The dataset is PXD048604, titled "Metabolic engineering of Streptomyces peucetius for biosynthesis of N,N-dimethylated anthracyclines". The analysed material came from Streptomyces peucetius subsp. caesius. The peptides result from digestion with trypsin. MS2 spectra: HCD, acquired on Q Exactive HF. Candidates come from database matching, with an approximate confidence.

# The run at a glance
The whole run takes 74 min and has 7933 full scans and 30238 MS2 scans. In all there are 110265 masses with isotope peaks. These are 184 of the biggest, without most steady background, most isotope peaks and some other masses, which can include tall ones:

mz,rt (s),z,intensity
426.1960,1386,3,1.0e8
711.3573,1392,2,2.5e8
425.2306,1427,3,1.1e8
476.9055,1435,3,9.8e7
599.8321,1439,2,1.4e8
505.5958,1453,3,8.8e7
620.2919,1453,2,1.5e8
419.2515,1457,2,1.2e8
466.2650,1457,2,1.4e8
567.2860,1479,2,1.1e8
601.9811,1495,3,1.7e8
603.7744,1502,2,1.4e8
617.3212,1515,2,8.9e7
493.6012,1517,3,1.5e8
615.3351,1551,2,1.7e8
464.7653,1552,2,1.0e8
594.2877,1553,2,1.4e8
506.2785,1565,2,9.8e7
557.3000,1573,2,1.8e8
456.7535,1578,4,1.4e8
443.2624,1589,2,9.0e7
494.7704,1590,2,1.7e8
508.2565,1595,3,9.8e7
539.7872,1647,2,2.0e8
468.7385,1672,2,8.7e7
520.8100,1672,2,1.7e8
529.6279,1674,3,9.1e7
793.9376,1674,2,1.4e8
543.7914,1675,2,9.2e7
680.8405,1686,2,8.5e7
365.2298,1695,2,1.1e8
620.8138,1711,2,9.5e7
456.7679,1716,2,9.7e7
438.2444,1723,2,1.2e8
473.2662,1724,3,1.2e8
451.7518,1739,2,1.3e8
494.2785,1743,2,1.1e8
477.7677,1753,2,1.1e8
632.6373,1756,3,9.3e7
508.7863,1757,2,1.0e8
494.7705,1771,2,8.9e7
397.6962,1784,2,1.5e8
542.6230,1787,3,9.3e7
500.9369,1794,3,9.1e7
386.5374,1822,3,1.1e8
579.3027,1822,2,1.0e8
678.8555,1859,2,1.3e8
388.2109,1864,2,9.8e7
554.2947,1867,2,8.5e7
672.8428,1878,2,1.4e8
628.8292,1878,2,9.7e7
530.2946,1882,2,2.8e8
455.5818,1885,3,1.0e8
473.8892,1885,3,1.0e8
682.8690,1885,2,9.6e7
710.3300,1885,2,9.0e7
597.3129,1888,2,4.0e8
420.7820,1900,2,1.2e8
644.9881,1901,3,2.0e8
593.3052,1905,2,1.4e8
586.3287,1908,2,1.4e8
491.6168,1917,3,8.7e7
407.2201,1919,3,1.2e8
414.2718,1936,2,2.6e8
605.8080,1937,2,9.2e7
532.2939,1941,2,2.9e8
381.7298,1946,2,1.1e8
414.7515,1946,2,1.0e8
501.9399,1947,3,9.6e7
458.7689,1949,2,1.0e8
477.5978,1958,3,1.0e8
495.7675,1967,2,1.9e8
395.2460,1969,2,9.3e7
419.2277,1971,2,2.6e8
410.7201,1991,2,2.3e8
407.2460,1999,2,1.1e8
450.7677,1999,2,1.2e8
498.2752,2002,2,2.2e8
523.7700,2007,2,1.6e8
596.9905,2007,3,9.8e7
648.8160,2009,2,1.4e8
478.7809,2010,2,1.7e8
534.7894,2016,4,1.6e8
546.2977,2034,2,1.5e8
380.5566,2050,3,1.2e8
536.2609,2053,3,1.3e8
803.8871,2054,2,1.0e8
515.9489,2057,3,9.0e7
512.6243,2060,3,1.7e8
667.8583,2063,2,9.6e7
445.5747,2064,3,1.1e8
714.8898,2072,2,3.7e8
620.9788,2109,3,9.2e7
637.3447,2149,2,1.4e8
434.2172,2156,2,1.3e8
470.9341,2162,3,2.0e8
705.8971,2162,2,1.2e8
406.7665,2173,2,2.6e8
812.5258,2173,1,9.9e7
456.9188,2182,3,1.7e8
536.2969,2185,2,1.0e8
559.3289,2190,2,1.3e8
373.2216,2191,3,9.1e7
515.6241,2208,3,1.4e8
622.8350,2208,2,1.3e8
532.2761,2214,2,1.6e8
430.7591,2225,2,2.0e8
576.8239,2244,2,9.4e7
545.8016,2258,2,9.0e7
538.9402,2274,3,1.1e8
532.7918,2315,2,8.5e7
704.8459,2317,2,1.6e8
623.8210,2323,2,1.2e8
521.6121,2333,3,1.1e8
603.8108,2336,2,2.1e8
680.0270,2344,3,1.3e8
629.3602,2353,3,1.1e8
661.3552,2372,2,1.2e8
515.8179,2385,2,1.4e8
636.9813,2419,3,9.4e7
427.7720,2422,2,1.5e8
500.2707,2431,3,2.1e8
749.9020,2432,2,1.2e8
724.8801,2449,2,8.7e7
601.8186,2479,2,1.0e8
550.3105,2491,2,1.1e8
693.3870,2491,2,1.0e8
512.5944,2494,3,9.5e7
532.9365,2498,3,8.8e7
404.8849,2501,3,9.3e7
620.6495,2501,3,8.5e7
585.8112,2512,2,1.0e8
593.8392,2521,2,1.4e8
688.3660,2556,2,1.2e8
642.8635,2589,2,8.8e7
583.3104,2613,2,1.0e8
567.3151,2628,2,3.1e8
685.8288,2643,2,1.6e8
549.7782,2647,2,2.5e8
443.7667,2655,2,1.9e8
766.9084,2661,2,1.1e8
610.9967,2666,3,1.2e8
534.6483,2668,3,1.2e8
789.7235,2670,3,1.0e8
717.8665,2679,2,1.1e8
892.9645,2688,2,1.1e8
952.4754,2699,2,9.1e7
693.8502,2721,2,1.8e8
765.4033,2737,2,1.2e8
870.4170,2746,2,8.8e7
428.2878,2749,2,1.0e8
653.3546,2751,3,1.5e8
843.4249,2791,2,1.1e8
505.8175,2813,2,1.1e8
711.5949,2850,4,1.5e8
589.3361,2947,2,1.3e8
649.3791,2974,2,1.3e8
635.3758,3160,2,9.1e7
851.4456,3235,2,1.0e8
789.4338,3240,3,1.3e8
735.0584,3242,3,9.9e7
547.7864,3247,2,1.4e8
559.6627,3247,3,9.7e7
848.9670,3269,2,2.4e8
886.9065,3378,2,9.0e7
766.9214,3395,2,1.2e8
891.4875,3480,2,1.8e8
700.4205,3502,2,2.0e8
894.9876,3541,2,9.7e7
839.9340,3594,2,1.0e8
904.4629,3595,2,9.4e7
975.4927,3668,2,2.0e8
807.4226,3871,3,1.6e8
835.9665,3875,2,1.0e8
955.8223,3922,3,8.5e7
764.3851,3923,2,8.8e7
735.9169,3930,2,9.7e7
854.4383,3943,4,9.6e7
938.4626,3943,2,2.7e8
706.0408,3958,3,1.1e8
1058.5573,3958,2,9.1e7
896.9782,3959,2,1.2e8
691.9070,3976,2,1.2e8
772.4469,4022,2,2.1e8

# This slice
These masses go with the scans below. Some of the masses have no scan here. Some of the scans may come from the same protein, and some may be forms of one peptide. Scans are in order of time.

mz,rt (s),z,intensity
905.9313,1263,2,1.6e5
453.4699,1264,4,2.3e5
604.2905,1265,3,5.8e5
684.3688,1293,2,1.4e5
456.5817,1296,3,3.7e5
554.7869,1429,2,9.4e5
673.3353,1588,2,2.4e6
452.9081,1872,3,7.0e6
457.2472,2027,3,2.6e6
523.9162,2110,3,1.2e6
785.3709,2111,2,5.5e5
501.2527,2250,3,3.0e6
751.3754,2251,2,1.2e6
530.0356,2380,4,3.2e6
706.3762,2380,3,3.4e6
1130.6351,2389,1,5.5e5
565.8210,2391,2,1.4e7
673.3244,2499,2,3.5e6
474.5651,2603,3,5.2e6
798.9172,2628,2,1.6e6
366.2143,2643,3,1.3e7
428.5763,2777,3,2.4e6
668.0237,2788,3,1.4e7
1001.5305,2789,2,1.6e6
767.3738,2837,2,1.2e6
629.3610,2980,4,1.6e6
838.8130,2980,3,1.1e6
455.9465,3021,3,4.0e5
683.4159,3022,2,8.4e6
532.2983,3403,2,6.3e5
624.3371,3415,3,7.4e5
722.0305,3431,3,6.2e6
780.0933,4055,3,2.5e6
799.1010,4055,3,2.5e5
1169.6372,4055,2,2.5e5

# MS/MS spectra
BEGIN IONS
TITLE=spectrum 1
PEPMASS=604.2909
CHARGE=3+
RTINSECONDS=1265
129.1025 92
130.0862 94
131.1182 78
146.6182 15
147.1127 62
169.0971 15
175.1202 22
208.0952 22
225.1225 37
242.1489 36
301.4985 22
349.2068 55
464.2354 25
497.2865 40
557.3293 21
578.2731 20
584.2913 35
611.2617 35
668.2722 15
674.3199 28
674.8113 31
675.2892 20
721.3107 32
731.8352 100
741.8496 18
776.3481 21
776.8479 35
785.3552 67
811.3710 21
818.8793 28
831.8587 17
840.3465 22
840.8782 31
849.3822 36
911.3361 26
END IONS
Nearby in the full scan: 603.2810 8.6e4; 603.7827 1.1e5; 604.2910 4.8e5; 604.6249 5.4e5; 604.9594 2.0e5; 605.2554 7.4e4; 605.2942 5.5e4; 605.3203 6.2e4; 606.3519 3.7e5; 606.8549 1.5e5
Identified fragments: 147.1127 -> y1 +K, 349.2068 -> y3 +TT, 464.2354 -> y4 +D, 584.2913 -> y9^2, 741.8496 -> y12^2 +AED, 785.3552 -> y13^2 +S, 849.3822 -> y14^2 +Q, 242.1489 -> b2 +LQ, 674.3199 -> b11^2, 731.8352 -> b12^2 +D, 129.1025 -> y1-H2O, 130.0862 -> y1-NH3, 776.3481 -> y13-H2O^2, 776.8479 -> y13-NH3^2, 840.8782 -> y14-NH3^2, 225.1225 -> b2-NH3
Ranked matches:
  LQSAEDRERFDDTTK (confidence 0.99)

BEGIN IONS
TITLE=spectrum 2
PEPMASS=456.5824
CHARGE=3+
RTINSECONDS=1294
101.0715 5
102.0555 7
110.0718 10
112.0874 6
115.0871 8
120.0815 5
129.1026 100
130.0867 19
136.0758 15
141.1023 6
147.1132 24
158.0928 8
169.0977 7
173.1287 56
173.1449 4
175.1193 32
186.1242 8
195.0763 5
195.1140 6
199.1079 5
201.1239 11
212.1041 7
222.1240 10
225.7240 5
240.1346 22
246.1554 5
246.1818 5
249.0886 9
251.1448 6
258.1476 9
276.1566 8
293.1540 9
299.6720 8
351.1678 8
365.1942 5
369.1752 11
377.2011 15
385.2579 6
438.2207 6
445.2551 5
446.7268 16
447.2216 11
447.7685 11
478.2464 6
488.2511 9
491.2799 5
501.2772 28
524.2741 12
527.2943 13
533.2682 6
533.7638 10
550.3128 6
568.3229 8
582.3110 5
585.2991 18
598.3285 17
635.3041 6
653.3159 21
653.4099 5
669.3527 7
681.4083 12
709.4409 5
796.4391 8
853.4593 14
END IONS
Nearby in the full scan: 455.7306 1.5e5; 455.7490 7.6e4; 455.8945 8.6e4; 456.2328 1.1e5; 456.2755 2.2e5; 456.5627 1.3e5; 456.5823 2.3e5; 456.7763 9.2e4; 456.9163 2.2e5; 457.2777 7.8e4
Identified fragments: 175.1193 -> y1 +R, 246.1554 -> y2 +A, 501.2772 -> y5 +PAS, 251.1448 -> y5^2, 598.3285 -> y6 +P, 299.6720 -> y6^2, 796.4391 -> y8 +PT, 853.4593 -> y9 +G, 491.2799 -> y10^2 +K, 201.1239 -> b2 +SL, 258.1476 -> b5^2 +EGK, 669.3527 -> b7 +GP, 158.0928 -> y1-NH3, 369.1752 -> b4-H2O, 173.1287 -> a2, 102.0555 -> immonium E, 112.0874 -> immonium R-NH3
Ranked matches:
  SLEGKGPTPPASAR (confidence 0.99)

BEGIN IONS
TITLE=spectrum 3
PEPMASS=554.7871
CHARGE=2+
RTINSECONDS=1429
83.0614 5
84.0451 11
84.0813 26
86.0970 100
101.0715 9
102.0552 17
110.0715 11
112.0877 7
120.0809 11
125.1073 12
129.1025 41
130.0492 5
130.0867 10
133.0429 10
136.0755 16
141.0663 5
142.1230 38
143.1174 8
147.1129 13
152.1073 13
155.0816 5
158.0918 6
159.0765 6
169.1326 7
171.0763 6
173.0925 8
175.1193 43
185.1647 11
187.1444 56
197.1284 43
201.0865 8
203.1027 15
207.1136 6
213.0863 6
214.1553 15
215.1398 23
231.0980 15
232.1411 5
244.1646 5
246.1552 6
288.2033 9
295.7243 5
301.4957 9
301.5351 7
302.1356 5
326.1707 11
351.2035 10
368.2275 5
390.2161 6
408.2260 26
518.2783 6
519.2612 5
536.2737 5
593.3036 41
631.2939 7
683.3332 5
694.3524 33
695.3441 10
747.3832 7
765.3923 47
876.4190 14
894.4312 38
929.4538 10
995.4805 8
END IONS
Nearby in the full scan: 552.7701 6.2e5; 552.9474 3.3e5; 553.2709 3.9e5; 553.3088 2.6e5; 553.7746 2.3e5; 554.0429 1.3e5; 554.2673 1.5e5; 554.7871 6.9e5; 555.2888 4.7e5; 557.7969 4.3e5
Identified fragments: 147.1129 -> y1 +K, 351.2035 -> y3 +GF, 408.2260 -> y4 +G, 593.3036 -> y6 +GQ, 694.3524 -> y7 +T, 765.3923 -> y8 +A, 894.4312 -> y9 +E, 995.4805 -> y10 +T, 215.1398 -> b2 +LT, 129.1025 -> y1-H2O, 130.0867 -> y1-NH3, 390.2161 -> y4-H2O, 519.2612 -> y5-NH3, 747.3832 -> y8-H2O, 876.4190 -> y9-H2O, 197.1284 -> b2-H2O, 326.1707 -> b3-H2O, 683.3332 -> b7-H2O, 187.1444 -> a2, 141.0663 -> int TG-H2O, 155.0816 -> int AT-H2O, 159.0765 -> int TG, 173.0925 -> int AT, 201.0865 -> int EA, 203.1027 -> int TE-CO, 213.0863 -> int TE-H2O, 231.0980 -> int TE, 302.1356 -> int TEA, 84.0451 -> immonium E-H2O, 84.0813 -> immonium K-NH3, 86.0970 -> immonium L/I, 101.0715 -> immonium Q, 102.0552 -> immonium E, 120.0809 -> immonium F
Ranked matches:
  LTEATGQGGFK (confidence 0.99)

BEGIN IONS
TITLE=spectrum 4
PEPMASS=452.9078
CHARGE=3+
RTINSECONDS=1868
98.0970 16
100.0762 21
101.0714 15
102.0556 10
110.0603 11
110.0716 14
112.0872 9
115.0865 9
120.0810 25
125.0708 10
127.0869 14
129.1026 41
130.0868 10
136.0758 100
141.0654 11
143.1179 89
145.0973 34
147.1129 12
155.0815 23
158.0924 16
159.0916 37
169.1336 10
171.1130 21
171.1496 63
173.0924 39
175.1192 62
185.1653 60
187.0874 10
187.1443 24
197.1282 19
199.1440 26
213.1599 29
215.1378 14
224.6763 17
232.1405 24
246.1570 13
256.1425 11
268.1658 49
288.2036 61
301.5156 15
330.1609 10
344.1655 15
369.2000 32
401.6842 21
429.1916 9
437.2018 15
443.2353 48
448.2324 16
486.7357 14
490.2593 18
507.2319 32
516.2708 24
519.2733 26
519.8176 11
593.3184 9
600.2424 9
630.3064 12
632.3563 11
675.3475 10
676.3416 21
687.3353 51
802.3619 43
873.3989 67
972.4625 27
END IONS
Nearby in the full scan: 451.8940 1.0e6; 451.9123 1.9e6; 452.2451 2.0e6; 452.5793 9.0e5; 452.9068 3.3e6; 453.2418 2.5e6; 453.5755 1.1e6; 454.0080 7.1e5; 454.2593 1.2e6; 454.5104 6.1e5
Identified fragments: 175.1192 -> y1 +R, 232.1405 -> y2 +G, 369.2000 -> y3 +H, 516.2708 -> y4 +F, 630.3064 -> y5 +N, 687.3353 -> y6 +G, 344.1655 -> y6^2, 802.3619 -> y7 +D, 401.6842 -> y7^2, 873.3989 -> y8 +A, 437.2018 -> y8^2, 972.4625 -> y9 +V, 486.7357 -> y9^2, 173.0924 -> b2 +AT, 158.0924 -> y1-NH3, 155.0815 -> b2-H2O, 268.1658 -> b3-H2O, 145.0973 -> a2, 110.0716 -> immonium H, 112.0872 -> immonium R-NH3, 120.0810 -> immonium F
Ranked matches:
  ATIVVADGNFHGR (confidence 0.99)

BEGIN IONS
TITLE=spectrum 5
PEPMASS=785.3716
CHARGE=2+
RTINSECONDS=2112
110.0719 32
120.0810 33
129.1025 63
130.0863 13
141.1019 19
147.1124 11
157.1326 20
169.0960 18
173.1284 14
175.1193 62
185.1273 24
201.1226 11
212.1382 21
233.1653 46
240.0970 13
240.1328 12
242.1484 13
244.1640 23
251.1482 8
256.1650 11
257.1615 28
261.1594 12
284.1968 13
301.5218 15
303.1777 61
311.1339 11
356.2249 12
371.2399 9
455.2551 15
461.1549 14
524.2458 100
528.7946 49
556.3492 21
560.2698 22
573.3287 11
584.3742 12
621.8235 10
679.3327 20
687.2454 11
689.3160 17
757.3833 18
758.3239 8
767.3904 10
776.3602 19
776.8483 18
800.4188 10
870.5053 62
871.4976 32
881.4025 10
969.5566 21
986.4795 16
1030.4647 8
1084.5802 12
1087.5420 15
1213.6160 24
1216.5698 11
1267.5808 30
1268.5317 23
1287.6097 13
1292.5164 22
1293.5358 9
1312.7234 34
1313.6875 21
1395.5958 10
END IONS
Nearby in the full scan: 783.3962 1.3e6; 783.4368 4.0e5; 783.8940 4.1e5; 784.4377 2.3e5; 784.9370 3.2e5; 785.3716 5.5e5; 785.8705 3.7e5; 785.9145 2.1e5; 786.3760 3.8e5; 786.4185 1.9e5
Identified fragments: 175.1193 -> y1 +R, 303.1777 -> y2 +Q, 560.2698 -> y5 +AGE, 689.3160 -> y6 +E, 524.2458 -> y9^2 +SRD, 261.1594 -> b2 +FI, 881.4025 -> b7, 1267.5808 -> b11, 1395.5958 -> b12 +Q, 1030.4647 -> y9-NH3, 233.1653 -> a2, 776.3602 -> parent-H2O^2, 776.8483 -> parent-NH3^2, 120.0810 -> immonium F
Ranked matches:
  FIFDSRDEAGEQR (confidence 0.99)

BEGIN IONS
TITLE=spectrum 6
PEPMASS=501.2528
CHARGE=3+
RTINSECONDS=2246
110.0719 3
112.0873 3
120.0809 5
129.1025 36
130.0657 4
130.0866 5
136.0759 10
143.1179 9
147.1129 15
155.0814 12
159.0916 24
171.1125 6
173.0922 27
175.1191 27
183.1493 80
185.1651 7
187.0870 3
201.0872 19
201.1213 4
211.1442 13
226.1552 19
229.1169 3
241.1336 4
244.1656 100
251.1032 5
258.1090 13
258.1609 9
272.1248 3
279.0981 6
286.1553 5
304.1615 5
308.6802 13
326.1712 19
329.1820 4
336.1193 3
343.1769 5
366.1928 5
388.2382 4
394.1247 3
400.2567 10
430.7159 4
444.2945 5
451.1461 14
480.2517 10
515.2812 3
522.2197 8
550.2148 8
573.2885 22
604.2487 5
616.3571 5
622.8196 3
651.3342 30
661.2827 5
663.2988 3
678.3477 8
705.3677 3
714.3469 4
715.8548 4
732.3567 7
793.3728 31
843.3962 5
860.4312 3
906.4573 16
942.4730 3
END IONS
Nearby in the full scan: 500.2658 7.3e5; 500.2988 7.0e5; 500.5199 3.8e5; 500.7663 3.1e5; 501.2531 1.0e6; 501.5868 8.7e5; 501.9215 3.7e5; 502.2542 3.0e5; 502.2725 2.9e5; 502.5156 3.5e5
Identified fragments: 175.1191 -> y1 +R, 388.2382 -> y3 +GR, 616.3571 -> y5 +VE, 308.6802 -> y5^2, 366.1928 -> y6^2 +D, 860.4312 -> y7 +E, 430.7159 -> y7^2, 480.2517 -> y8^2 +V, 573.2885 -> y9^2 +W, 622.8196 -> y10^2 +V, 651.3342 -> y11^2 +G, 715.8548 -> y12^2 +E, 201.0872 -> b2 +AE, 258.1090 -> b3 +G, 714.3469 -> y6-NH3, 843.3962 -> y7-NH3, 942.4730 -> y8-NH3, 173.0922 -> a2, 343.1769 -> int GVW, 112.0873 -> immonium R-NH3, 159.0916 -> immonium W
Ranked matches:
  AEGVWVEDVEGRR (confidence 0.99)

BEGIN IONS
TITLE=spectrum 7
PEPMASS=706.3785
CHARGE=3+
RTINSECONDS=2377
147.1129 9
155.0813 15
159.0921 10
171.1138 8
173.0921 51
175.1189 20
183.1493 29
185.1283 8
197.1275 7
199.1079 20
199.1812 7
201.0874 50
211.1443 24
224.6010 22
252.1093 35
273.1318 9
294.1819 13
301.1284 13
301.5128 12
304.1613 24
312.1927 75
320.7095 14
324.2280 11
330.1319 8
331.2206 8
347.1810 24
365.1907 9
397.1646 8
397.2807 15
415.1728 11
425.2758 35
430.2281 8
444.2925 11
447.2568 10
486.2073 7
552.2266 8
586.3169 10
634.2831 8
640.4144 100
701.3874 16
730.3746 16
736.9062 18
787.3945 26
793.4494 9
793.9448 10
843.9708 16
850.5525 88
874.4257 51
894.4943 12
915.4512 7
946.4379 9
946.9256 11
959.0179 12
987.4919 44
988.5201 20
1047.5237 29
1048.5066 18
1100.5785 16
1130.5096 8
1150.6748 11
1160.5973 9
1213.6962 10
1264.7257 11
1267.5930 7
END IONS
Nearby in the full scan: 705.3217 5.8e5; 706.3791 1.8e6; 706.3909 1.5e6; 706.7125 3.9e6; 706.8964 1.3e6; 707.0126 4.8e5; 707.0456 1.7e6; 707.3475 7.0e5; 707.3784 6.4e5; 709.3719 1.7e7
Identified fragments: 175.1189 -> y1 +R, 444.2925 -> y4 +VVA, 640.4144 -> y6 +PV, 320.7095 -> y6^2, 850.5525 -> y8 +PL, 1150.6748 -> y10 +YH, 1264.7257 -> y11 +N, 701.3874 -> y12^2 +H, 736.9062 -> y13^2 +A, 793.4494 -> y14^2 +L, 843.9708 -> y15^2 +T, 894.4943 -> y16^2 +T, 959.0179 -> y17^2 +E, 201.0874 -> b2 +AE, 330.1319 -> b3 +E, 1130.5096 -> b10, 1267.5930 -> b11 +H, 634.2831 -> b11^2, 312.1927 -> y6-NH3^2, 173.0921 -> a2, 171.1138 -> int VA, 183.1493 -> int PL-CO, 185.1283 -> int LA, 197.1275 -> int PV, 211.1443 -> int PL, 252.1093 -> int HN, 273.1318 -> int YH-CO, 301.1284 -> int YH, 415.1728 -> int HNY, 486.2073 -> int AHNY, 552.2266 -> int HNYH, 793.9448 -> y14^2 isotope
Ranked matches:
  AEETTLAHNYHPLPVVVAR (confidence 0.99)
Apparently also in the isolation window: TPLIISGPADQATK, charge 2, m/z 706.39; its peaks: 147.1129 -> y1, 199.1079 -> b2, 425.2758 -> b4, 447.2568 -> y4, 730.3746 -> y7, 787.3945 -> y8, 874.4257 -> y9

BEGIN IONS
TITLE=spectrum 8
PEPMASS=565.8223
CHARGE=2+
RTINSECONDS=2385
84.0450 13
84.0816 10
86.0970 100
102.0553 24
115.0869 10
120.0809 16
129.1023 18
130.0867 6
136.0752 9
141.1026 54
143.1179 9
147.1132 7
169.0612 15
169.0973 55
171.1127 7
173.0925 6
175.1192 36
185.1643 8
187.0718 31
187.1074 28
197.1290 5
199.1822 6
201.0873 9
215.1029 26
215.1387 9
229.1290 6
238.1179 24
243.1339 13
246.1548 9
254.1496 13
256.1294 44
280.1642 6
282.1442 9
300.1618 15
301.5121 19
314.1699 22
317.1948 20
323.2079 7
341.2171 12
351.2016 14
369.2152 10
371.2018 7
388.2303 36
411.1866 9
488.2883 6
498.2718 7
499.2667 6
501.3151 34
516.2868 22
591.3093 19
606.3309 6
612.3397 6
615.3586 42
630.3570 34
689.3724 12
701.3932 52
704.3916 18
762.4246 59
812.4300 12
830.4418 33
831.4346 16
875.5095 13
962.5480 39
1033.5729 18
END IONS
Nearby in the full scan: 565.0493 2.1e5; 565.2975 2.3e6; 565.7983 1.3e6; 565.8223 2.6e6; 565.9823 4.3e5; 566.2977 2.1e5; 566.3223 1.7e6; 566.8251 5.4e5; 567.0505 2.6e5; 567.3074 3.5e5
Identified fragments: 175.1192 -> y1 +R, 246.1548 -> y2 +A, 317.1948 -> y3 +A, 388.2303 -> y4 +A, 762.4246 -> y7 +FVQ, 875.5095 -> y8 +L, 962.5480 -> y9 +S, 1033.5729 -> y10 +A, 169.0973 -> b2 +PA, 256.1294 -> b3 +S, 369.2152 -> b4 +L, 516.2868 -> b5 +F, 615.3586 -> b6 +V, 229.1290 -> y2-NH3, 300.1618 -> y3-NH3, 371.2018 -> y4-NH3, 499.2667 -> y5-NH3, 238.1179 -> b3-H2O, 351.2016 -> b4-H2O, 498.2718 -> b5-H2O, 141.1026 -> a2, 341.2171 -> a4, 488.2883 -> a5, 84.0450 -> immonium Q-NH3, 86.0970 -> immonium L/I, 120.0809 -> immonium F
Ranked matches:
  PASLFVQAAAR (confidence 0.99)

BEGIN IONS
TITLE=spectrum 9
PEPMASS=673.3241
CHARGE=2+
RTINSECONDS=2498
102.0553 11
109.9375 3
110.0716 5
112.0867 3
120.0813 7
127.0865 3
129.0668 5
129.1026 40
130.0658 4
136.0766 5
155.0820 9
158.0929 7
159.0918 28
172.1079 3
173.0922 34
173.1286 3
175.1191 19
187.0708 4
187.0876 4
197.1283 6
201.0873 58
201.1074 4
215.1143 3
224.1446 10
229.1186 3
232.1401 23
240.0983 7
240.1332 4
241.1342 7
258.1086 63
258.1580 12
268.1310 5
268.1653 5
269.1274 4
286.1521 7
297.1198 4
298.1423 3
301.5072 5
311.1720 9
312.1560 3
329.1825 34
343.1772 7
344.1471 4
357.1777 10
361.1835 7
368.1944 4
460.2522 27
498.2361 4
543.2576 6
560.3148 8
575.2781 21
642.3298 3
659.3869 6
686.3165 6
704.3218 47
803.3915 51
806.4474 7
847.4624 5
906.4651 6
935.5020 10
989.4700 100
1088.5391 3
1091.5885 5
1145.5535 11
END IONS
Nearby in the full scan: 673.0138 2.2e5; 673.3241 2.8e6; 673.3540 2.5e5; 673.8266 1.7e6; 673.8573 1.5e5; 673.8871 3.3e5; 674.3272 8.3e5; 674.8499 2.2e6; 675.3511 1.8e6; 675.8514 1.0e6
Relative to scan 6, this peptide measures about 156.10 Da lighter. Shared peaks include scan 6's b2, b3 and y1. Shifted by that mass: scan 6's y3 to 232.1401 (y2 here), y5 to 460.2522 (y4 here), y7 to 704.3218 (y6 here).
Identified fragments: 175.1191 -> y1 +R, 232.1401 -> y2 +G, 361.1835 -> y3 +E, 460.2522 -> y4 +V, 575.2781 -> y5 +D, 704.3218 -> y6 +E, 803.3915 -> y7 +V, 989.4700 -> y8 +W, 1088.5391 -> y9 +V, 1145.5535 -> y10 +G, 201.0873 -> b2 +AE, 258.1086 -> b3 +G, 357.1777 -> b4 +V, 543.2576 -> b5 +W, 642.3298 -> b6 +V, 158.0929 -> y1-NH3, 215.1143 -> y2-NH3, 686.3165 -> y6-H2O, 344.1471 -> y6-NH3^2, 240.0983 -> b3-H2O, 173.0922 -> a2, 329.1825 -> a4, 187.0708 -> int EG, 229.1186 -> int VE, 343.1772 -> int GVW, 102.0553 -> immonium E, 112.0867 -> immonium R-NH3, 159.0918 -> immonium W
Ranked matches:
  AEGVWVEDVEGR (confidence 0.99)

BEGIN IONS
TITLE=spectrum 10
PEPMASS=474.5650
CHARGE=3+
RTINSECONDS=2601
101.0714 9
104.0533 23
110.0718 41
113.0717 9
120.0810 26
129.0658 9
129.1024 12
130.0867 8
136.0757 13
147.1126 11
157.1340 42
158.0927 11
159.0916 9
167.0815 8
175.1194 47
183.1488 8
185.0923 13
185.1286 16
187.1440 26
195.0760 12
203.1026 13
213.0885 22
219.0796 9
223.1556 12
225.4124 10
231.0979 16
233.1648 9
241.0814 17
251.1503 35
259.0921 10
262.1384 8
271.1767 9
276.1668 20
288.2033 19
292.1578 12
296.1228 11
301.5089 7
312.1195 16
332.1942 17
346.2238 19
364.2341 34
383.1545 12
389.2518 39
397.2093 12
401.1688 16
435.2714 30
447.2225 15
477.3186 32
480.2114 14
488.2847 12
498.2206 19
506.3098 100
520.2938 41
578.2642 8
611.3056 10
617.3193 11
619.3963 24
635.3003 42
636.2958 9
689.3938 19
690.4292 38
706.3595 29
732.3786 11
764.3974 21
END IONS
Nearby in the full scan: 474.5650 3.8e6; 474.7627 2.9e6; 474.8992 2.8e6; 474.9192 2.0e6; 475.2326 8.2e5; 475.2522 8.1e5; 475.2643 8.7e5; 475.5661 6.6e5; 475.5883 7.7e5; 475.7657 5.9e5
Identified fragments: none made
Ranked matches: unknown

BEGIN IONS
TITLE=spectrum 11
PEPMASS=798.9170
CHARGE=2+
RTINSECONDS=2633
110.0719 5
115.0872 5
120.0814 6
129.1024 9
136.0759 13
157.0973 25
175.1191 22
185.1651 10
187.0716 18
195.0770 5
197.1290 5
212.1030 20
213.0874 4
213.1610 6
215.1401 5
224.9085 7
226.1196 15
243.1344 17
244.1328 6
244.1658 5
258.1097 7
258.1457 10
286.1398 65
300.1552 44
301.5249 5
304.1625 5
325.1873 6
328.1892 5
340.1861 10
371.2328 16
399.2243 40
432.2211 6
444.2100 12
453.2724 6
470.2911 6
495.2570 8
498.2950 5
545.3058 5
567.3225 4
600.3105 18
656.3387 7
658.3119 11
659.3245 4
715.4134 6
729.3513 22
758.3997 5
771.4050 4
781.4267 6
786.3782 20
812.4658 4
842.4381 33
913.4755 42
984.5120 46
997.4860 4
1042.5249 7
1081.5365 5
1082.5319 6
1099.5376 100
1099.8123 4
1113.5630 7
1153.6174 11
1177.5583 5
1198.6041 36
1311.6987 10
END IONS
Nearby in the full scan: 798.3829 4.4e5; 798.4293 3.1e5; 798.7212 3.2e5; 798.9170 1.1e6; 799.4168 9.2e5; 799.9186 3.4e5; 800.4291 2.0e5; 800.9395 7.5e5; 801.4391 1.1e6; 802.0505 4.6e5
Identified fragments: 444.2100 -> y4, 600.3105 -> y5 +R, 729.3513 -> y6 +E, 842.4381 -> y7 +L, 913.4755 -> y8 +A, 984.5120 -> y9 +A, 1099.5376 -> y10 +D, 1198.6041 -> y11 +V, 1311.6987 -> y12 +L, 286.1398 -> b3 +IGD, 399.2243 -> b4 +L, 498.2950 -> b5 +V, 1153.6174 -> b11, 1081.5365 -> y10-H2O, 258.1457 -> a3, 185.1651 -> int LV-CO, 187.0716 -> int DA, 213.1610 -> int LV, 215.1401 -> int LE-CO, 226.1196 -> int PQ, 243.1344 -> int LE, 258.1097 -> int QE, 328.1892 -> int DLV, 1082.5319 -> y10-H2O isotope
Ranked matches:
  IGDLVDAALERPQEA (confidence 0.99)

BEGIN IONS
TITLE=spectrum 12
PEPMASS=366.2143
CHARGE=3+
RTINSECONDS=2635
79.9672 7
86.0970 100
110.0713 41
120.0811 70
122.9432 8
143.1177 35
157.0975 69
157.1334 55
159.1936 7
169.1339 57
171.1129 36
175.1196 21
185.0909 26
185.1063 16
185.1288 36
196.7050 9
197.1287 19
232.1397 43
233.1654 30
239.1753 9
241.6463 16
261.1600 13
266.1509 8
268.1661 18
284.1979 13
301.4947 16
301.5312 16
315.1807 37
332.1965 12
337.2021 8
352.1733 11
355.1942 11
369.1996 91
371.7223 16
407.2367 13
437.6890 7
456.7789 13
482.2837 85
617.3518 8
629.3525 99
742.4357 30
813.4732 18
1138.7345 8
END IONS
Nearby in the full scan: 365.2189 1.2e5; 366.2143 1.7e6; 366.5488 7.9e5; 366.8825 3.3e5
Identified fragments: 175.1196 -> y1 +R, 232.1397 -> y2 +G, 369.1996 -> y3 +H, 185.1063 -> y3^2, 482.2837 -> y4 +L, 241.6463 -> y4^2, 629.3525 -> y5 +F, 315.1807 -> y5^2, 742.4357 -> y6 +L, 371.7223 -> y6^2, 813.4732 -> y7 +A, 407.2367 -> y7^2, 456.7789 -> y8^2 +V, 337.2021 -> y9^3 +P, 185.0909 -> b2 +SP, 355.1942 -> b4 +VA, 352.1733 -> y3-NH3, 266.1509 -> b3-H2O, 157.0975 -> a2, 143.1177 -> int VA-CO, 157.1334 -> int AL-CO, 169.1339 -> int PV-CO, 171.1129 -> int VA, 185.1288 -> int AL, 197.1287 -> int PV, 233.1654 -> int LF-CO, 261.1600 -> int LF, 268.1661 -> int PVA, 284.1979 -> int VAL, 332.1965 -> int ALF, 86.0970 -> immonium L/I, 110.0713 -> immonium H, 120.0811 -> immonium F
Ranked matches:
  SPVALFLHGR (confidence 0.99)

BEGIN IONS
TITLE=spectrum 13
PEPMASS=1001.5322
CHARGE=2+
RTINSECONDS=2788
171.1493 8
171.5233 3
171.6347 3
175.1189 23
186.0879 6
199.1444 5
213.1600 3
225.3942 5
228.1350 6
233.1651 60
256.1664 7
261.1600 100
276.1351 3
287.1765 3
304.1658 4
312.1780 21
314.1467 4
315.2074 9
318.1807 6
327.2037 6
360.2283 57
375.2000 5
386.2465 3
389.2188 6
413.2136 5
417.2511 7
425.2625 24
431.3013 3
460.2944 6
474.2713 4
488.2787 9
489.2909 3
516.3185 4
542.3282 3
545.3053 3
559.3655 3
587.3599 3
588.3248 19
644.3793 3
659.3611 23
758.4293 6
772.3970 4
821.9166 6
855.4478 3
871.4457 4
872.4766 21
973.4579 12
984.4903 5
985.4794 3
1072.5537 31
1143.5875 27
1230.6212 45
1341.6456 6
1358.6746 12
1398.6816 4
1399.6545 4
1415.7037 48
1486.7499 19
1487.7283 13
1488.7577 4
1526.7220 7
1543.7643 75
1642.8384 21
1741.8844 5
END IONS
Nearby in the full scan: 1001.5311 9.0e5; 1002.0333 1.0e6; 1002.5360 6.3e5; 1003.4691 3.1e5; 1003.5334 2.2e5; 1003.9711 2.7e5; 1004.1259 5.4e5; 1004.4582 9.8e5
Identified fragments: 175.1189 -> y1 +R, 312.1780 -> y2 +H, 425.2625 -> y3 +L, 588.3248 -> y4 +Y, 659.3611 -> y5 +A, 758.4293 -> y6 +V, 872.4766 -> y7 +N, 1072.5537 -> y9 +AE, 1143.5875 -> y10 +A, 1230.6212 -> y11 +S, 1358.6746 -> y12 +Q, 1415.7037 -> y13 +G, 1486.7499 -> y14 +A, 1543.7643 -> y15 +G, 1642.8384 -> y16 +V, 821.9166 -> y16^2, 1741.8844 -> y17 +V, 871.4457 -> y17^2, 261.1600 -> b2 +FI, 360.2283 -> b3 +V, 516.3185 -> b5 +VG, 587.3599 -> b6 +A, 644.3793 -> b7 +G, 855.4478 -> y7-NH3, 984.4903 -> y8-NH3, 1341.6456 -> y12-NH3, 1398.6816 -> y13-NH3, 1526.7220 -> y15-NH3, 233.1651 -> a2, 171.1493 -> int VV-CO, 186.0879 -> int GQ, 199.1444 -> int VV, 213.1600 -> int IV, 228.1350 -> int VGA, 256.1664 -> int VVG, 314.1467 -> int GAGQ, 327.2037 -> int VVGA
Ranked matches:
  FIVVGAGQSAAENVAYLHR (confidence 0.99)

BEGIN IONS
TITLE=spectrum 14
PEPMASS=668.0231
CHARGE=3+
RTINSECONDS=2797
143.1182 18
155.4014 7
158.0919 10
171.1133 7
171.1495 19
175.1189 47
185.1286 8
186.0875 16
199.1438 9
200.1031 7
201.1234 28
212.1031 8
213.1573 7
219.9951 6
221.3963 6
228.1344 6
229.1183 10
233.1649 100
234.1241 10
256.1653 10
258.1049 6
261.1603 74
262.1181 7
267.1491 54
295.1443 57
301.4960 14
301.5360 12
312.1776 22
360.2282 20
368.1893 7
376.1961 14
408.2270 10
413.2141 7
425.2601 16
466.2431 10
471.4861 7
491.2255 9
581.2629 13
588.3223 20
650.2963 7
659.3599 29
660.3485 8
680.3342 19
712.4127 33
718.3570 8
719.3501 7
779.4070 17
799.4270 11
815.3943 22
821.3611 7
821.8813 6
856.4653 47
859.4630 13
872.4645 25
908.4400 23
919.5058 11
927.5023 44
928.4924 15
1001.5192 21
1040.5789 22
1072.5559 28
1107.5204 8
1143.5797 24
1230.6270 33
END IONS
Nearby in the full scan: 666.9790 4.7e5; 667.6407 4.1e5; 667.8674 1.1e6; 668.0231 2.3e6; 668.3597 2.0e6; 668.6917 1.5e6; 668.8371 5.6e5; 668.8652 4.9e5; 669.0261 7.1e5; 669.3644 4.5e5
The same neutral mass as scan 13, in a different charge state and at about the same time. The peaks in common include that scan's y2, y3, y4, y5, y7, y9, y10 and y11.
Identified fragments: 175.1189 -> y1 +R, 312.1776 -> y2 +H, 425.2601 -> y3 +L, 588.3223 -> y4 +Y, 659.3599 -> y5 +A, 872.4645 -> y7 +NV, 1001.5192 -> y8 +E, 1072.5559 -> y9 +A, 1143.5797 -> y10 +A, 1230.6270 -> y11 +S, 261.1603 -> b2 +FI, 360.2282 -> b3 +V, 859.4630 -> b9, 158.0919 -> y1-NH3, 233.1649 -> a2, 186.0875 -> int GAG, 228.1344 -> int VGA, 256.1653 -> int VVG
Ranked matches:
  FIVVGAGQSAAENVAYLHR (confidence 0.99)

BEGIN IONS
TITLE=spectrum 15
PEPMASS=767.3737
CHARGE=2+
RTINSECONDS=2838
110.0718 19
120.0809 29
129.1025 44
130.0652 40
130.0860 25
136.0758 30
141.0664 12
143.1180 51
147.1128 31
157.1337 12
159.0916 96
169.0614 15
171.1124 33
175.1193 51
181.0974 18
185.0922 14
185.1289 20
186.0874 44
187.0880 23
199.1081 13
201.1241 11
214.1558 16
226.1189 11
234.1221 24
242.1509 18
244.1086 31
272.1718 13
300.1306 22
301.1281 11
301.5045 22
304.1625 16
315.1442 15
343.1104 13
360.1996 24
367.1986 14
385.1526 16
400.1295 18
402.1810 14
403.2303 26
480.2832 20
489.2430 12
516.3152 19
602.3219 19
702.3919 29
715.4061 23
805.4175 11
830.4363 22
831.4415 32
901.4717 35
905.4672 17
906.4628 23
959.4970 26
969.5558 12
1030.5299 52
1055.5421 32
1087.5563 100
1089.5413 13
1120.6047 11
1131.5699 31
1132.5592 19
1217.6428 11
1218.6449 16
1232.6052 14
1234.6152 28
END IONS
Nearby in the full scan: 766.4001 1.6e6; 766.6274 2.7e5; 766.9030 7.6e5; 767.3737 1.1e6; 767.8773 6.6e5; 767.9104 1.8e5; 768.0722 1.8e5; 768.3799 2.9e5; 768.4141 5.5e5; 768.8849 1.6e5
Identified fragments: 175.1193 -> y1 +R, 304.1625 -> y2 +E, 403.2303 -> y3 +V, 516.3152 -> y4 +I, 702.3919 -> y5 +W, 831.4415 -> y6 +E, 959.4970 -> y7 +Q, 1030.5299 -> y8 +A, 1087.5563 -> y9 +G, 1234.6152 -> y10 +F, 186.0874 -> b2 +AN, 300.1306 -> b3 +N, 169.0614 -> b2-NH3, 120.0809 -> immonium F, 159.0916 -> immonium W
Ranked matches:
  ANNFGAQEWIVER (confidence 0.90)

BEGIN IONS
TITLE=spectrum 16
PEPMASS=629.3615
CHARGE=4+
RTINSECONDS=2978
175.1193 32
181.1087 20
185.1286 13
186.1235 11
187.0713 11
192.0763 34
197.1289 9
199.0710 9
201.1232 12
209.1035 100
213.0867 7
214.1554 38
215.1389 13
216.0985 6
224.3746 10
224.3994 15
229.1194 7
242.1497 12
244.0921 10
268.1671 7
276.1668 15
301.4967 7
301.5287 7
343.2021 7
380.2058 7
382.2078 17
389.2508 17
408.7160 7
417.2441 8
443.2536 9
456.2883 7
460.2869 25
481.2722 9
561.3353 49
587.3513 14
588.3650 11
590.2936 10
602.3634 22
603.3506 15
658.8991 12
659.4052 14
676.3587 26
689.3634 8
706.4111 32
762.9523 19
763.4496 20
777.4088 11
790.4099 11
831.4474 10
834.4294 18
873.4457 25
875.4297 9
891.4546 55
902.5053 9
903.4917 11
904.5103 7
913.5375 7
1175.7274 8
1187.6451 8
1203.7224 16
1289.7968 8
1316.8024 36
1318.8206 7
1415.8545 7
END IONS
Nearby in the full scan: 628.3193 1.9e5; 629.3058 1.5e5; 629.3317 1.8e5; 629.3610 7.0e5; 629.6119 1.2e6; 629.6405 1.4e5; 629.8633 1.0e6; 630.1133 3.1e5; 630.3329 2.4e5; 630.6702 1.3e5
Identified fragments: 175.1193 -> y1 +R, 276.1668 -> y2 +T, 389.2508 -> y3 +L, 460.2869 -> y4 +A, 561.3353 -> y5 +T, 676.3587 -> y6 +D, 777.4088 -> y7 +T, 834.4294 -> y8 +G, 891.4546 -> y9 +G, 913.5375 -> y18^2, 209.1035 -> b2 +AH, 689.3634 -> b7, 790.4099 -> b8 +T, 706.4111 -> b14^2, 762.9523 -> b15^2 +L, 186.1235 -> y3-H2O^2, 443.2536 -> y4-NH3, 380.2058 -> y7-H2O^2, 408.7160 -> y8-H2O^2, 873.4457 -> y9-H2O, 904.5103 -> y18-H2O^2, 181.1087 -> a2, 185.1286 -> int AL, 197.1289 -> int LT-H2O, 201.1232 -> int VT, 215.1389 -> int LT, 216.0985 -> int GGT, 268.1671 -> int PGL, 382.2078 -> int PGLN, 763.4496 -> b15^2 isotope
Ranked matches:
  AHPGLNVTVVRPAVLVGGTDTALTR (confidence 0.99)

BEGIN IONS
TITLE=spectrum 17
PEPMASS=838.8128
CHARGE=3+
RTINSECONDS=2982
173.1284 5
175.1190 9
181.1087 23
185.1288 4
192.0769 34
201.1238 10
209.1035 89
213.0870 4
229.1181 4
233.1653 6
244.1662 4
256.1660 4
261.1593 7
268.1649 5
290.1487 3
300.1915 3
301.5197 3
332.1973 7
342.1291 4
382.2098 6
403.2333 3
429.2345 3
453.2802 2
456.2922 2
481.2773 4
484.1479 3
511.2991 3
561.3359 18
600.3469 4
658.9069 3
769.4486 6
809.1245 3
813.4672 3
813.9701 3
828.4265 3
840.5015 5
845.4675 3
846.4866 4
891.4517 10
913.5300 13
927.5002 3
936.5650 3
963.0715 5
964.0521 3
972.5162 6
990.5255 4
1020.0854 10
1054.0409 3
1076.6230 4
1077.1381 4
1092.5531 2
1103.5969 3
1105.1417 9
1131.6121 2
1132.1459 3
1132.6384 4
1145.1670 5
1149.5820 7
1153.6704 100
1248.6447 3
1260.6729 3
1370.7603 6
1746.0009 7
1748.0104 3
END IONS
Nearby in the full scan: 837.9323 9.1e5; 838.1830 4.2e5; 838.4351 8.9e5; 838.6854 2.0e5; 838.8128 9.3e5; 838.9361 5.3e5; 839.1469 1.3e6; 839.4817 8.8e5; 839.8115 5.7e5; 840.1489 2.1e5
The same neutral mass as scan 16, at another charge and at about the same time. Recurring here: that scan's b2, y1, y5, y9 and y18^2.
Identified fragments: 175.1190 -> y1 +R, 561.3359 -> y5, 891.4517 -> y9, 990.5255 -> y10 +V, 1103.5969 -> y11 +L, 1370.7603 -> y14 +PAV, 813.4672 -> y16^2 +VR, 913.5300 -> y18^2 +TV, 963.0715 -> y19^2 +V, 1020.0854 -> y20^2 +N, 1076.6230 -> y21^2 +L, 1105.1417 -> y22^2 +G, 1153.6704 -> y23^2 +P, 769.4486 -> y23^3, 209.1035 -> b2 +AH, 972.5162 -> y10-H2O, 1145.1670 -> y23-NH3^2, 181.1087 -> a2, 173.1284 -> int VT-CO, 185.1288 -> int AL, 201.1238 -> int VT, 268.1649 -> int PGL, 300.1915 -> int VTV, 382.2098 -> int PGLN, 456.2922 -> int TVVR, 481.2773 -> int PGLNV, 813.9701 -> y16^2 isotope
Ranked matches:
  AHPGLNVTVVRPAVLVGGTDTALTR (confidence 0.99)

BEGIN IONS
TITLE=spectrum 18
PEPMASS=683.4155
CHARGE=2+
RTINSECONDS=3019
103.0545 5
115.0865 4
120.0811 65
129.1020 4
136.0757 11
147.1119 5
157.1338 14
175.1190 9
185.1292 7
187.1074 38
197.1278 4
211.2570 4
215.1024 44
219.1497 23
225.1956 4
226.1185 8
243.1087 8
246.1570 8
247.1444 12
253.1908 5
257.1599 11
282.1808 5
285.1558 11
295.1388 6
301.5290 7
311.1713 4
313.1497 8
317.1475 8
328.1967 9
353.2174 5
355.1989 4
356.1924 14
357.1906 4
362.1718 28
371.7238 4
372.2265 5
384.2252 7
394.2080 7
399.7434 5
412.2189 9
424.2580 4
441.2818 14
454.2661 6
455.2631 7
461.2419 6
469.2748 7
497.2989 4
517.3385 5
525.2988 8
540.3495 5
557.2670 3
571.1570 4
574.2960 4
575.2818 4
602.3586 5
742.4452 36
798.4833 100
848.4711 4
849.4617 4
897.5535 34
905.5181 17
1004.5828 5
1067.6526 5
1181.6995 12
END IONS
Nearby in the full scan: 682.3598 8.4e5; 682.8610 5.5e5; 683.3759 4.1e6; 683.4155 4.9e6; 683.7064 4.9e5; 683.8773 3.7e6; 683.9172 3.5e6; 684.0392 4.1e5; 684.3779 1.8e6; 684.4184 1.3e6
Identified fragments: 175.1190 -> y1 +R, 246.1570 -> y2 +A, 602.3586 -> y6, 798.4833 -> y8 +PV, 399.7434 -> y8^2, 897.5535 -> y9 +V, 1067.6526 -> y11 +GI, 1181.6995 -> y13 +GG, 185.1292 -> b2 +AL, 356.1924 -> b5 +GGG, 469.2748 -> b6 +I, 328.1967 -> y3-NH3, 497.2989 -> y10-NH3^2, 157.1338 -> a2, 441.2818 -> a6, 285.1558 -> int LGGG, 355.1989 -> int PVSA, 454.2661 -> int PVSAV
Ranked matches:
  ALGGGIVPVSAVVAR (confidence 0.99)
Apparently also in the isolation window: DVFVYPQSVIAK, charge 2, m/z 683.38; its peaks: 147.1119 -> y1, 215.1024 -> b2, 362.1718 -> b3, 461.2419 -> b4, 742.4452 -> y7, 1004.5828 -> y9

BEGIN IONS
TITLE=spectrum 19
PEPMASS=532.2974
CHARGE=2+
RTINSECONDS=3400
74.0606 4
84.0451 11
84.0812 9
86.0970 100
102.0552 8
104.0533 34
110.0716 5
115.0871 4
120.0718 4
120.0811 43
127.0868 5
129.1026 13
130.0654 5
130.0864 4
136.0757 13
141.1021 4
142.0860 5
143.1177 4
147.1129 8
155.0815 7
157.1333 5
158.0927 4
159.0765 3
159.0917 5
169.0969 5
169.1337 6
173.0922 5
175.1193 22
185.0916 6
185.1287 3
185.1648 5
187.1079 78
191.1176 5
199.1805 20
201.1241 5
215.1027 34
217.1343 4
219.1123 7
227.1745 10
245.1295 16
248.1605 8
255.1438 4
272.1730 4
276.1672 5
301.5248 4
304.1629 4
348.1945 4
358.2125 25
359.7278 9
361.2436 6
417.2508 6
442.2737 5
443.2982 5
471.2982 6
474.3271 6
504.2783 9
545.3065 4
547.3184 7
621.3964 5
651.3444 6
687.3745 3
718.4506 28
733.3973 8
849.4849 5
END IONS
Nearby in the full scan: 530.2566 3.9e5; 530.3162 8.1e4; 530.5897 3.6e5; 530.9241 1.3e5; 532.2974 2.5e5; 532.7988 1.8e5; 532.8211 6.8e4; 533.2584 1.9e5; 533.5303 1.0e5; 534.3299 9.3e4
Identified fragments: 147.1129 -> y1 +K, 248.1605 -> y2 +T, 361.2436 -> y3 +I, 474.3271 -> y4 +L, 621.3964 -> y5 +F, 718.4506 -> y6 +P, 359.7278 -> y6^2, 849.4849 -> y7 +M, 215.1027 -> b2 +DV, 129.1026 -> y1-H2O, 130.0864 -> y1-NH3, 187.1079 -> a2, 199.1805 -> int LI-CO, 217.1343 -> int PF-CO, 227.1745 -> int LI, 245.1295 -> int PF, 358.2125 -> int PFL, 471.2982 -> int PFLI, 74.0606 -> immonium T, 84.0812 -> immonium K-NH3, 86.0970 -> immonium L/I, 104.0533 -> immonium M, 120.0811 -> immonium F
Ranked matches:
  DVMPFLITK (confidence 0.99)

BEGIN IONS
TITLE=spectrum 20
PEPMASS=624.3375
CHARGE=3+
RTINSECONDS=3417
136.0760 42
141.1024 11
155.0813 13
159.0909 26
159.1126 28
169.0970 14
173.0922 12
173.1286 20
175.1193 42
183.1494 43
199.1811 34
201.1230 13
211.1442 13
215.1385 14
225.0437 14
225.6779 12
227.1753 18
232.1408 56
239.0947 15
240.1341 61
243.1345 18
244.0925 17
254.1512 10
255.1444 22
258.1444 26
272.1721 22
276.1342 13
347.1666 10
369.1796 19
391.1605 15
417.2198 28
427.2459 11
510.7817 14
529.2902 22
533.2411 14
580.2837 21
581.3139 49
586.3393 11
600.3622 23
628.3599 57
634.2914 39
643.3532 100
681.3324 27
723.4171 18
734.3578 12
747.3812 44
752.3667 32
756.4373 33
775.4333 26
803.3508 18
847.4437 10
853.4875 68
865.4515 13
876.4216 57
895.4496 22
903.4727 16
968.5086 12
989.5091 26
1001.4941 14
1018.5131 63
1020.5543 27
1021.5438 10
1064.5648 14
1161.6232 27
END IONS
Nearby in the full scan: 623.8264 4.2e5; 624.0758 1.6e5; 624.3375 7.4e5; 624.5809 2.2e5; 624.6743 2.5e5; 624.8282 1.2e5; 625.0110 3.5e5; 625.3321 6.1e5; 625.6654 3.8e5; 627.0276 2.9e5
Identified fragments: 175.1193 -> y1 +R, 272.1721 -> y2 +P, 643.3532 -> y6, 756.4373 -> y7 +L, 853.4875 -> y8 +P, 427.2459 -> y8^2, 968.5086 -> y9 +D, 529.2902 -> b4, 628.3599 -> b5 +V, 775.4333 -> b6 +F, 1018.5131 -> b8 +QD, 255.1444 -> y2-NH3, 1001.4941 -> b8-NH3, 600.3622 -> a5, 240.1341 -> int LGS-H2O, 258.1444 -> int LGS, 391.1605 -> int FQD
Ranked matches:
  RLQMVFQDPLGSLNPR (confidence 0.99)

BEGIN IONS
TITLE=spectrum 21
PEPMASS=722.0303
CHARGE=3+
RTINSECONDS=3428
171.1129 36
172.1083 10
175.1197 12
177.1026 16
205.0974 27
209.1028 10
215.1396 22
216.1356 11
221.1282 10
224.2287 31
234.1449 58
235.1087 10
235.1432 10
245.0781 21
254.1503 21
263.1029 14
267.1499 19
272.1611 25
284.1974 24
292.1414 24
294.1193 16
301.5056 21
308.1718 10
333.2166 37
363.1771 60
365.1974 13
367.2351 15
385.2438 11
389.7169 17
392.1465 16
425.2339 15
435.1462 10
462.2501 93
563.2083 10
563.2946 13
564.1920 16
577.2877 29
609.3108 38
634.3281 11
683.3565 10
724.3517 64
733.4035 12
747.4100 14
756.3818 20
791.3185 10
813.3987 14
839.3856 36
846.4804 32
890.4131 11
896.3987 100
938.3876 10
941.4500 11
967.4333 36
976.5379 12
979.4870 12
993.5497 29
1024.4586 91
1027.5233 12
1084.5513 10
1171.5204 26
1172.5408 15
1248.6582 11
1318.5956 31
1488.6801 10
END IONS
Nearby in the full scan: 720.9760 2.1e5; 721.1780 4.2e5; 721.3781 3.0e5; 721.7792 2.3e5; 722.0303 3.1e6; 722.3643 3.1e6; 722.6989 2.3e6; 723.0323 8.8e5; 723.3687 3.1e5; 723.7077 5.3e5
Identified fragments: 234.1449 -> y2 +SK, 333.2166 -> y3 +V, 462.2501 -> y4 +E, 577.2877 -> y5 +D, 724.3517 -> y6 +F, 839.3856 -> y7 +D, 896.3987 -> y8 +G, 967.4333 -> y9 +A, 1024.4586 -> y10 +G, 1171.5204 -> y11 +F, 1318.5956 -> y12 +F, 1488.6801 -> y14 +AV, 813.3987 -> y15^2 +H, 890.4131 -> y17^2 +PG, 171.1129 -> b2 +LG, 284.1974 -> b3 +L, 385.2438 -> b4 +T, 747.4100 -> b8, 846.4804 -> b9 +V, 993.5497 -> b10 +F, 216.1356 -> y2-H2O, 367.2351 -> b4-H2O, 177.1026 -> int FG-CO, 205.0974 -> int FG, 209.1028 -> int HA, 215.1396 -> int LT, 235.1087 -> int DF-CO, 245.0781 -> int DE, 254.1503 -> int GLT-H2O, 263.1029 -> int DF, 272.1611 -> int GLT, 292.1414 -> int PGH, 308.1718 -> int HAV, 363.1771 -> int PGHA, 392.1465 -> int FDE, 609.3108 -> int PGHAVF
Ranked matches:
  LGLTPGHAVFFGAGDFDEVSK (confidence 0.99)

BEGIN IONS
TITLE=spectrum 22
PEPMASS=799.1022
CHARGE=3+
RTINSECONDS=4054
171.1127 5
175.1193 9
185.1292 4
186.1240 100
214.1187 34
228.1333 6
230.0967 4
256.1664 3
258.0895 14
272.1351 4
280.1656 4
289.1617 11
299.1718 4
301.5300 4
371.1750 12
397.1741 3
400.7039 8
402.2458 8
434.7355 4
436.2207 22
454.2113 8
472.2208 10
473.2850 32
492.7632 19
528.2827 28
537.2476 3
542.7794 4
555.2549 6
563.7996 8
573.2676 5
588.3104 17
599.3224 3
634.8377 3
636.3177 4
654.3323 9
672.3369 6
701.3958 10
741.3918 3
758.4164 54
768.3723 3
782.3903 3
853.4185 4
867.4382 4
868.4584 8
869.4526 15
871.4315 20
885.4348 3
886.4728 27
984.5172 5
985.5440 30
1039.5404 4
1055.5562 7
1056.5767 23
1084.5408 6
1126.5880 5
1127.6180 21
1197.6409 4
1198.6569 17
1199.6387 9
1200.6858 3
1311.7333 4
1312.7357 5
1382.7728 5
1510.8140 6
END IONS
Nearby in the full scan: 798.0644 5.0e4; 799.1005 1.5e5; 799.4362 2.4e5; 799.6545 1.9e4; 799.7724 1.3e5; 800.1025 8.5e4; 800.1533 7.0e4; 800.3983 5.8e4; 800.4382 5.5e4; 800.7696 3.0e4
Identified fragments: 175.1193 -> y1 +R, 289.1617 -> y2 +N, 402.2458 -> y3 +L, 473.2850 -> y4 +A, 588.3104 -> y5 +D, 701.3958 -> y6 +I, 758.4164 -> y7 +G, 886.4728 -> y8 +Q, 985.5440 -> y9 +V, 1056.5767 -> y10 +A, 1127.6180 -> y11 +A, 1198.6569 -> y12 +A, 1311.7333 -> y13 +L, 1382.7728 -> y14 +A, 214.1187 -> b2 +(cam)-GV, 1084.5408 -> b10, 1197.6409 -> b11 +L, 272.1351 -> y2-NH3, 741.3918 -> y7-NH3, 868.4584 -> y8-H2O, 869.4526 -> y8-NH3, 434.7355 -> y8-H2O^2, 1039.5404 -> y10-NH3, 768.3723 -> b7-H2O, 867.4382 -> b8-H2O, 186.1240 -> a2, 171.1127 -> int AV, 185.1292 -> int AL, 228.1333 -> int VQ, 230.0967 -> int PC(cam)-CO, 256.1664 -> int ALA, 258.0895 -> int PC(cam), 299.1718 -> int VQA, 371.1750 -> int PC(cam)L, 472.2208 -> int PC(cam)LT, 573.2676 -> int PC(cam)LTT, 672.3369 -> int PC(cam)LTTV, 1312.7357 -> y13 isotope
Ranked matches:
  (cam)-GVPC(cam)LTTVQALAAAVQGIDALNR (confidence 0.60)

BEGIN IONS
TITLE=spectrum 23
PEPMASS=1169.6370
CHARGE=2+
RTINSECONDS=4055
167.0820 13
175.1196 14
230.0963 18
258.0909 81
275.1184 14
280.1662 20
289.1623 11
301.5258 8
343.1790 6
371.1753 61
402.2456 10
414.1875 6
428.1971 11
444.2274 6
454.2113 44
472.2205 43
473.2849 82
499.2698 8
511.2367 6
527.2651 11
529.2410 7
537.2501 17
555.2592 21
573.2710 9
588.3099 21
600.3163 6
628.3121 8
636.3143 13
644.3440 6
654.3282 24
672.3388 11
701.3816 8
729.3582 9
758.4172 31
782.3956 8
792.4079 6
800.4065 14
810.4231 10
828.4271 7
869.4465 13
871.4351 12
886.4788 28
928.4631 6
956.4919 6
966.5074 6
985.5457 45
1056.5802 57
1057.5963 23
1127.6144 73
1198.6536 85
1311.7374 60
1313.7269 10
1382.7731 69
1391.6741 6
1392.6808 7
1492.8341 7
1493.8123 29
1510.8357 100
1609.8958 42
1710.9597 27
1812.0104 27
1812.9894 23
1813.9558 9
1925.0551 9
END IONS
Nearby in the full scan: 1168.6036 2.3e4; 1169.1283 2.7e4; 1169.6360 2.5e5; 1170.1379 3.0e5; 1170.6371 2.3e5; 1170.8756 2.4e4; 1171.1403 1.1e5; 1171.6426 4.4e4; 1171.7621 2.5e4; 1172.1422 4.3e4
Identified fragments: 175.1196 -> y1 +R, 289.1623 -> y2 +N, 402.2456 -> y3 +L, 473.2849 -> y4 +A, 588.3099 -> y5 +D, 758.4172 -> y7 +GI, 886.4788 -> y8 +Q, 985.5457 -> y9 +V, 1056.5802 -> y10 +A, 1127.6144 -> y11 +A, 1198.6536 -> y12 +A, 1311.7374 -> y13 +L, 1382.7731 -> y14 +A, 1510.8357 -> y15 +Q, 1609.8958 -> y16 +V, 1710.9597 -> y17 +T, 1812.0104 -> y18 +T, 1925.0551 -> y19 +L, 414.1875 -> b4, 527.2651 -> b5 +L, 628.3121 -> b6 +T, 729.3582 -> b7 +T, 828.4271 -> b8 +V, 956.4919 -> b9 +Q, 869.4465 -> y8-NH3, 1492.8341 -> y15-H2O, 1493.8123 -> y15-NH3, 810.4231 -> b8-H2O, 499.2698 -> a5, 600.3163 -> a6, 230.0963 -> int PC(cam)-CO, 258.0909 -> int PC(cam), 371.1753 -> int PC(cam)L, 472.2205 -> int PC(cam)LT, 573.2710 -> int PC(cam)LTT, 672.3388 -> int PC(cam)LTTV
Ranked matches:
  GVPC(cam)LTTVQALAAAVQGIDALNR (confidence 0.99)

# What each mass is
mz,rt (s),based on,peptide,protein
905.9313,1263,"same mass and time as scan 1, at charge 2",LQSAEDRERFDDTTK,Fumarate reductase iron-sulfur subunit (A0ABY6IAD2)
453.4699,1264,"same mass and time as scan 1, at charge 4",LQSAEDRERFDDTTK,Fumarate reductase iron-sulfur subunit (A0ABY6IAD2)
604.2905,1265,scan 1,LQSAEDRERFDDTTK,Fumarate reductase iron-sulfur subunit (A0ABY6IAD2)
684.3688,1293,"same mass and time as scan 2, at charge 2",SLEGKGPTPPASAR,-
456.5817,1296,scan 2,SLEGKGPTPPASAR,-
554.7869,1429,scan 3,LTEATGQGGFK,Roadblock/LC7 domain-containing protein (A0ABY6I9I1)
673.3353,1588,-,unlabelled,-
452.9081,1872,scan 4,ATIVVADGNFHGR,rocD
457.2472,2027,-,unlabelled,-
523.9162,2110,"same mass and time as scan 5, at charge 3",FIFDSRDEAGEQR,Fumarate reductase iron-sulfur subunit (A0ABY6IAD2)
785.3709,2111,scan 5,FIFDSRDEAGEQR,Fumarate reductase iron-sulfur subunit (A0ABY6IAD2)
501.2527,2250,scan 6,AEGVWVEDVEGRR,rocD
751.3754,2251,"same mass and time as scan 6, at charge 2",AEGVWVEDVEGRR,rocD
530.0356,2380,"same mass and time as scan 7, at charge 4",AEETTLAHNYHPLPVVVAR,rocD
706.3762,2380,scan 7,AEETTLAHNYHPLPVVVAR,rocD
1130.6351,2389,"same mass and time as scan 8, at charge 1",PASLFVQAAAR,-
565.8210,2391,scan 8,PASLFVQAAAR,-
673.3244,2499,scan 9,AEGVWVEDVEGR,rocD
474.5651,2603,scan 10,unlabelled,-
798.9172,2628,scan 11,IGDLVDAALERPQEA,Roadblock/LC7 domain-containing protein (A0ABY6I9I1)
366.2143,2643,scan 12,SPVALFLHGR,-
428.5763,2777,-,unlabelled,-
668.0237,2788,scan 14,FIVVGAGQSAAENVAYLHR,-
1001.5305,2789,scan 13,FIVVGAGQSAAENVAYLHR,-
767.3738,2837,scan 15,ANNFGAQEWIVER,-
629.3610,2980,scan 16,AHPGLNVTVVRPAVLVGGTDTALTR,-
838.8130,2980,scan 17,AHPGLNVTVVRPAVLVGGTDTALTR,-
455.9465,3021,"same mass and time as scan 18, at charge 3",ALGGGIVPVSAVVAR,rocD
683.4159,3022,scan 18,ALGGGIVPVSAVVAR,rocD
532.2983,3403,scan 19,DVMPFLITK,Fumarate reductase iron-sulfur subunit (A0ABY6IAD2)
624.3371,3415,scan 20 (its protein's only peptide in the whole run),RLQMVFQDPLGSLNPR,ATP-binding cassette domain-containing protein (A0ABY6IFC7) (rests on one peptide)
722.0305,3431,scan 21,LGLTPGHAVFFGAGDFDEVSK,-
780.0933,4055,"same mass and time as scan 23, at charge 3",GVPC(cam)LTTVQALAAAVQGIDALNR,-
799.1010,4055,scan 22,(cam)-GVPC(cam)LTTVQALAAAVQGIDALNR (uncertain),-
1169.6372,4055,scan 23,GVPC(cam)LTTVQALAAAVQGIDALNR,-

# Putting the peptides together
- Scans 1, 5 and 19: 3 peptides of Fumarate reductase iron-sulfur subunit (OGH68_22580, A0ABY6IAD2). These scans cover residues 132-140, 149-163 and 195-207 of its 252 residues.
- Scans 3 and 11: 2 peptides of Roadblock/LC7 domain-containing protein (OGH68_14130, A0ABY6I9I1). These scans cover residues 58-68 and 114-128 of its 128 residues.
- Scans 4, 6, 7, 9 and 18: 5 peptides of ornithine aminotransferase (rocD, A0ABY6IER2). These scans cover residues 18-49, 140-152 and 264-278 of its 407 residues.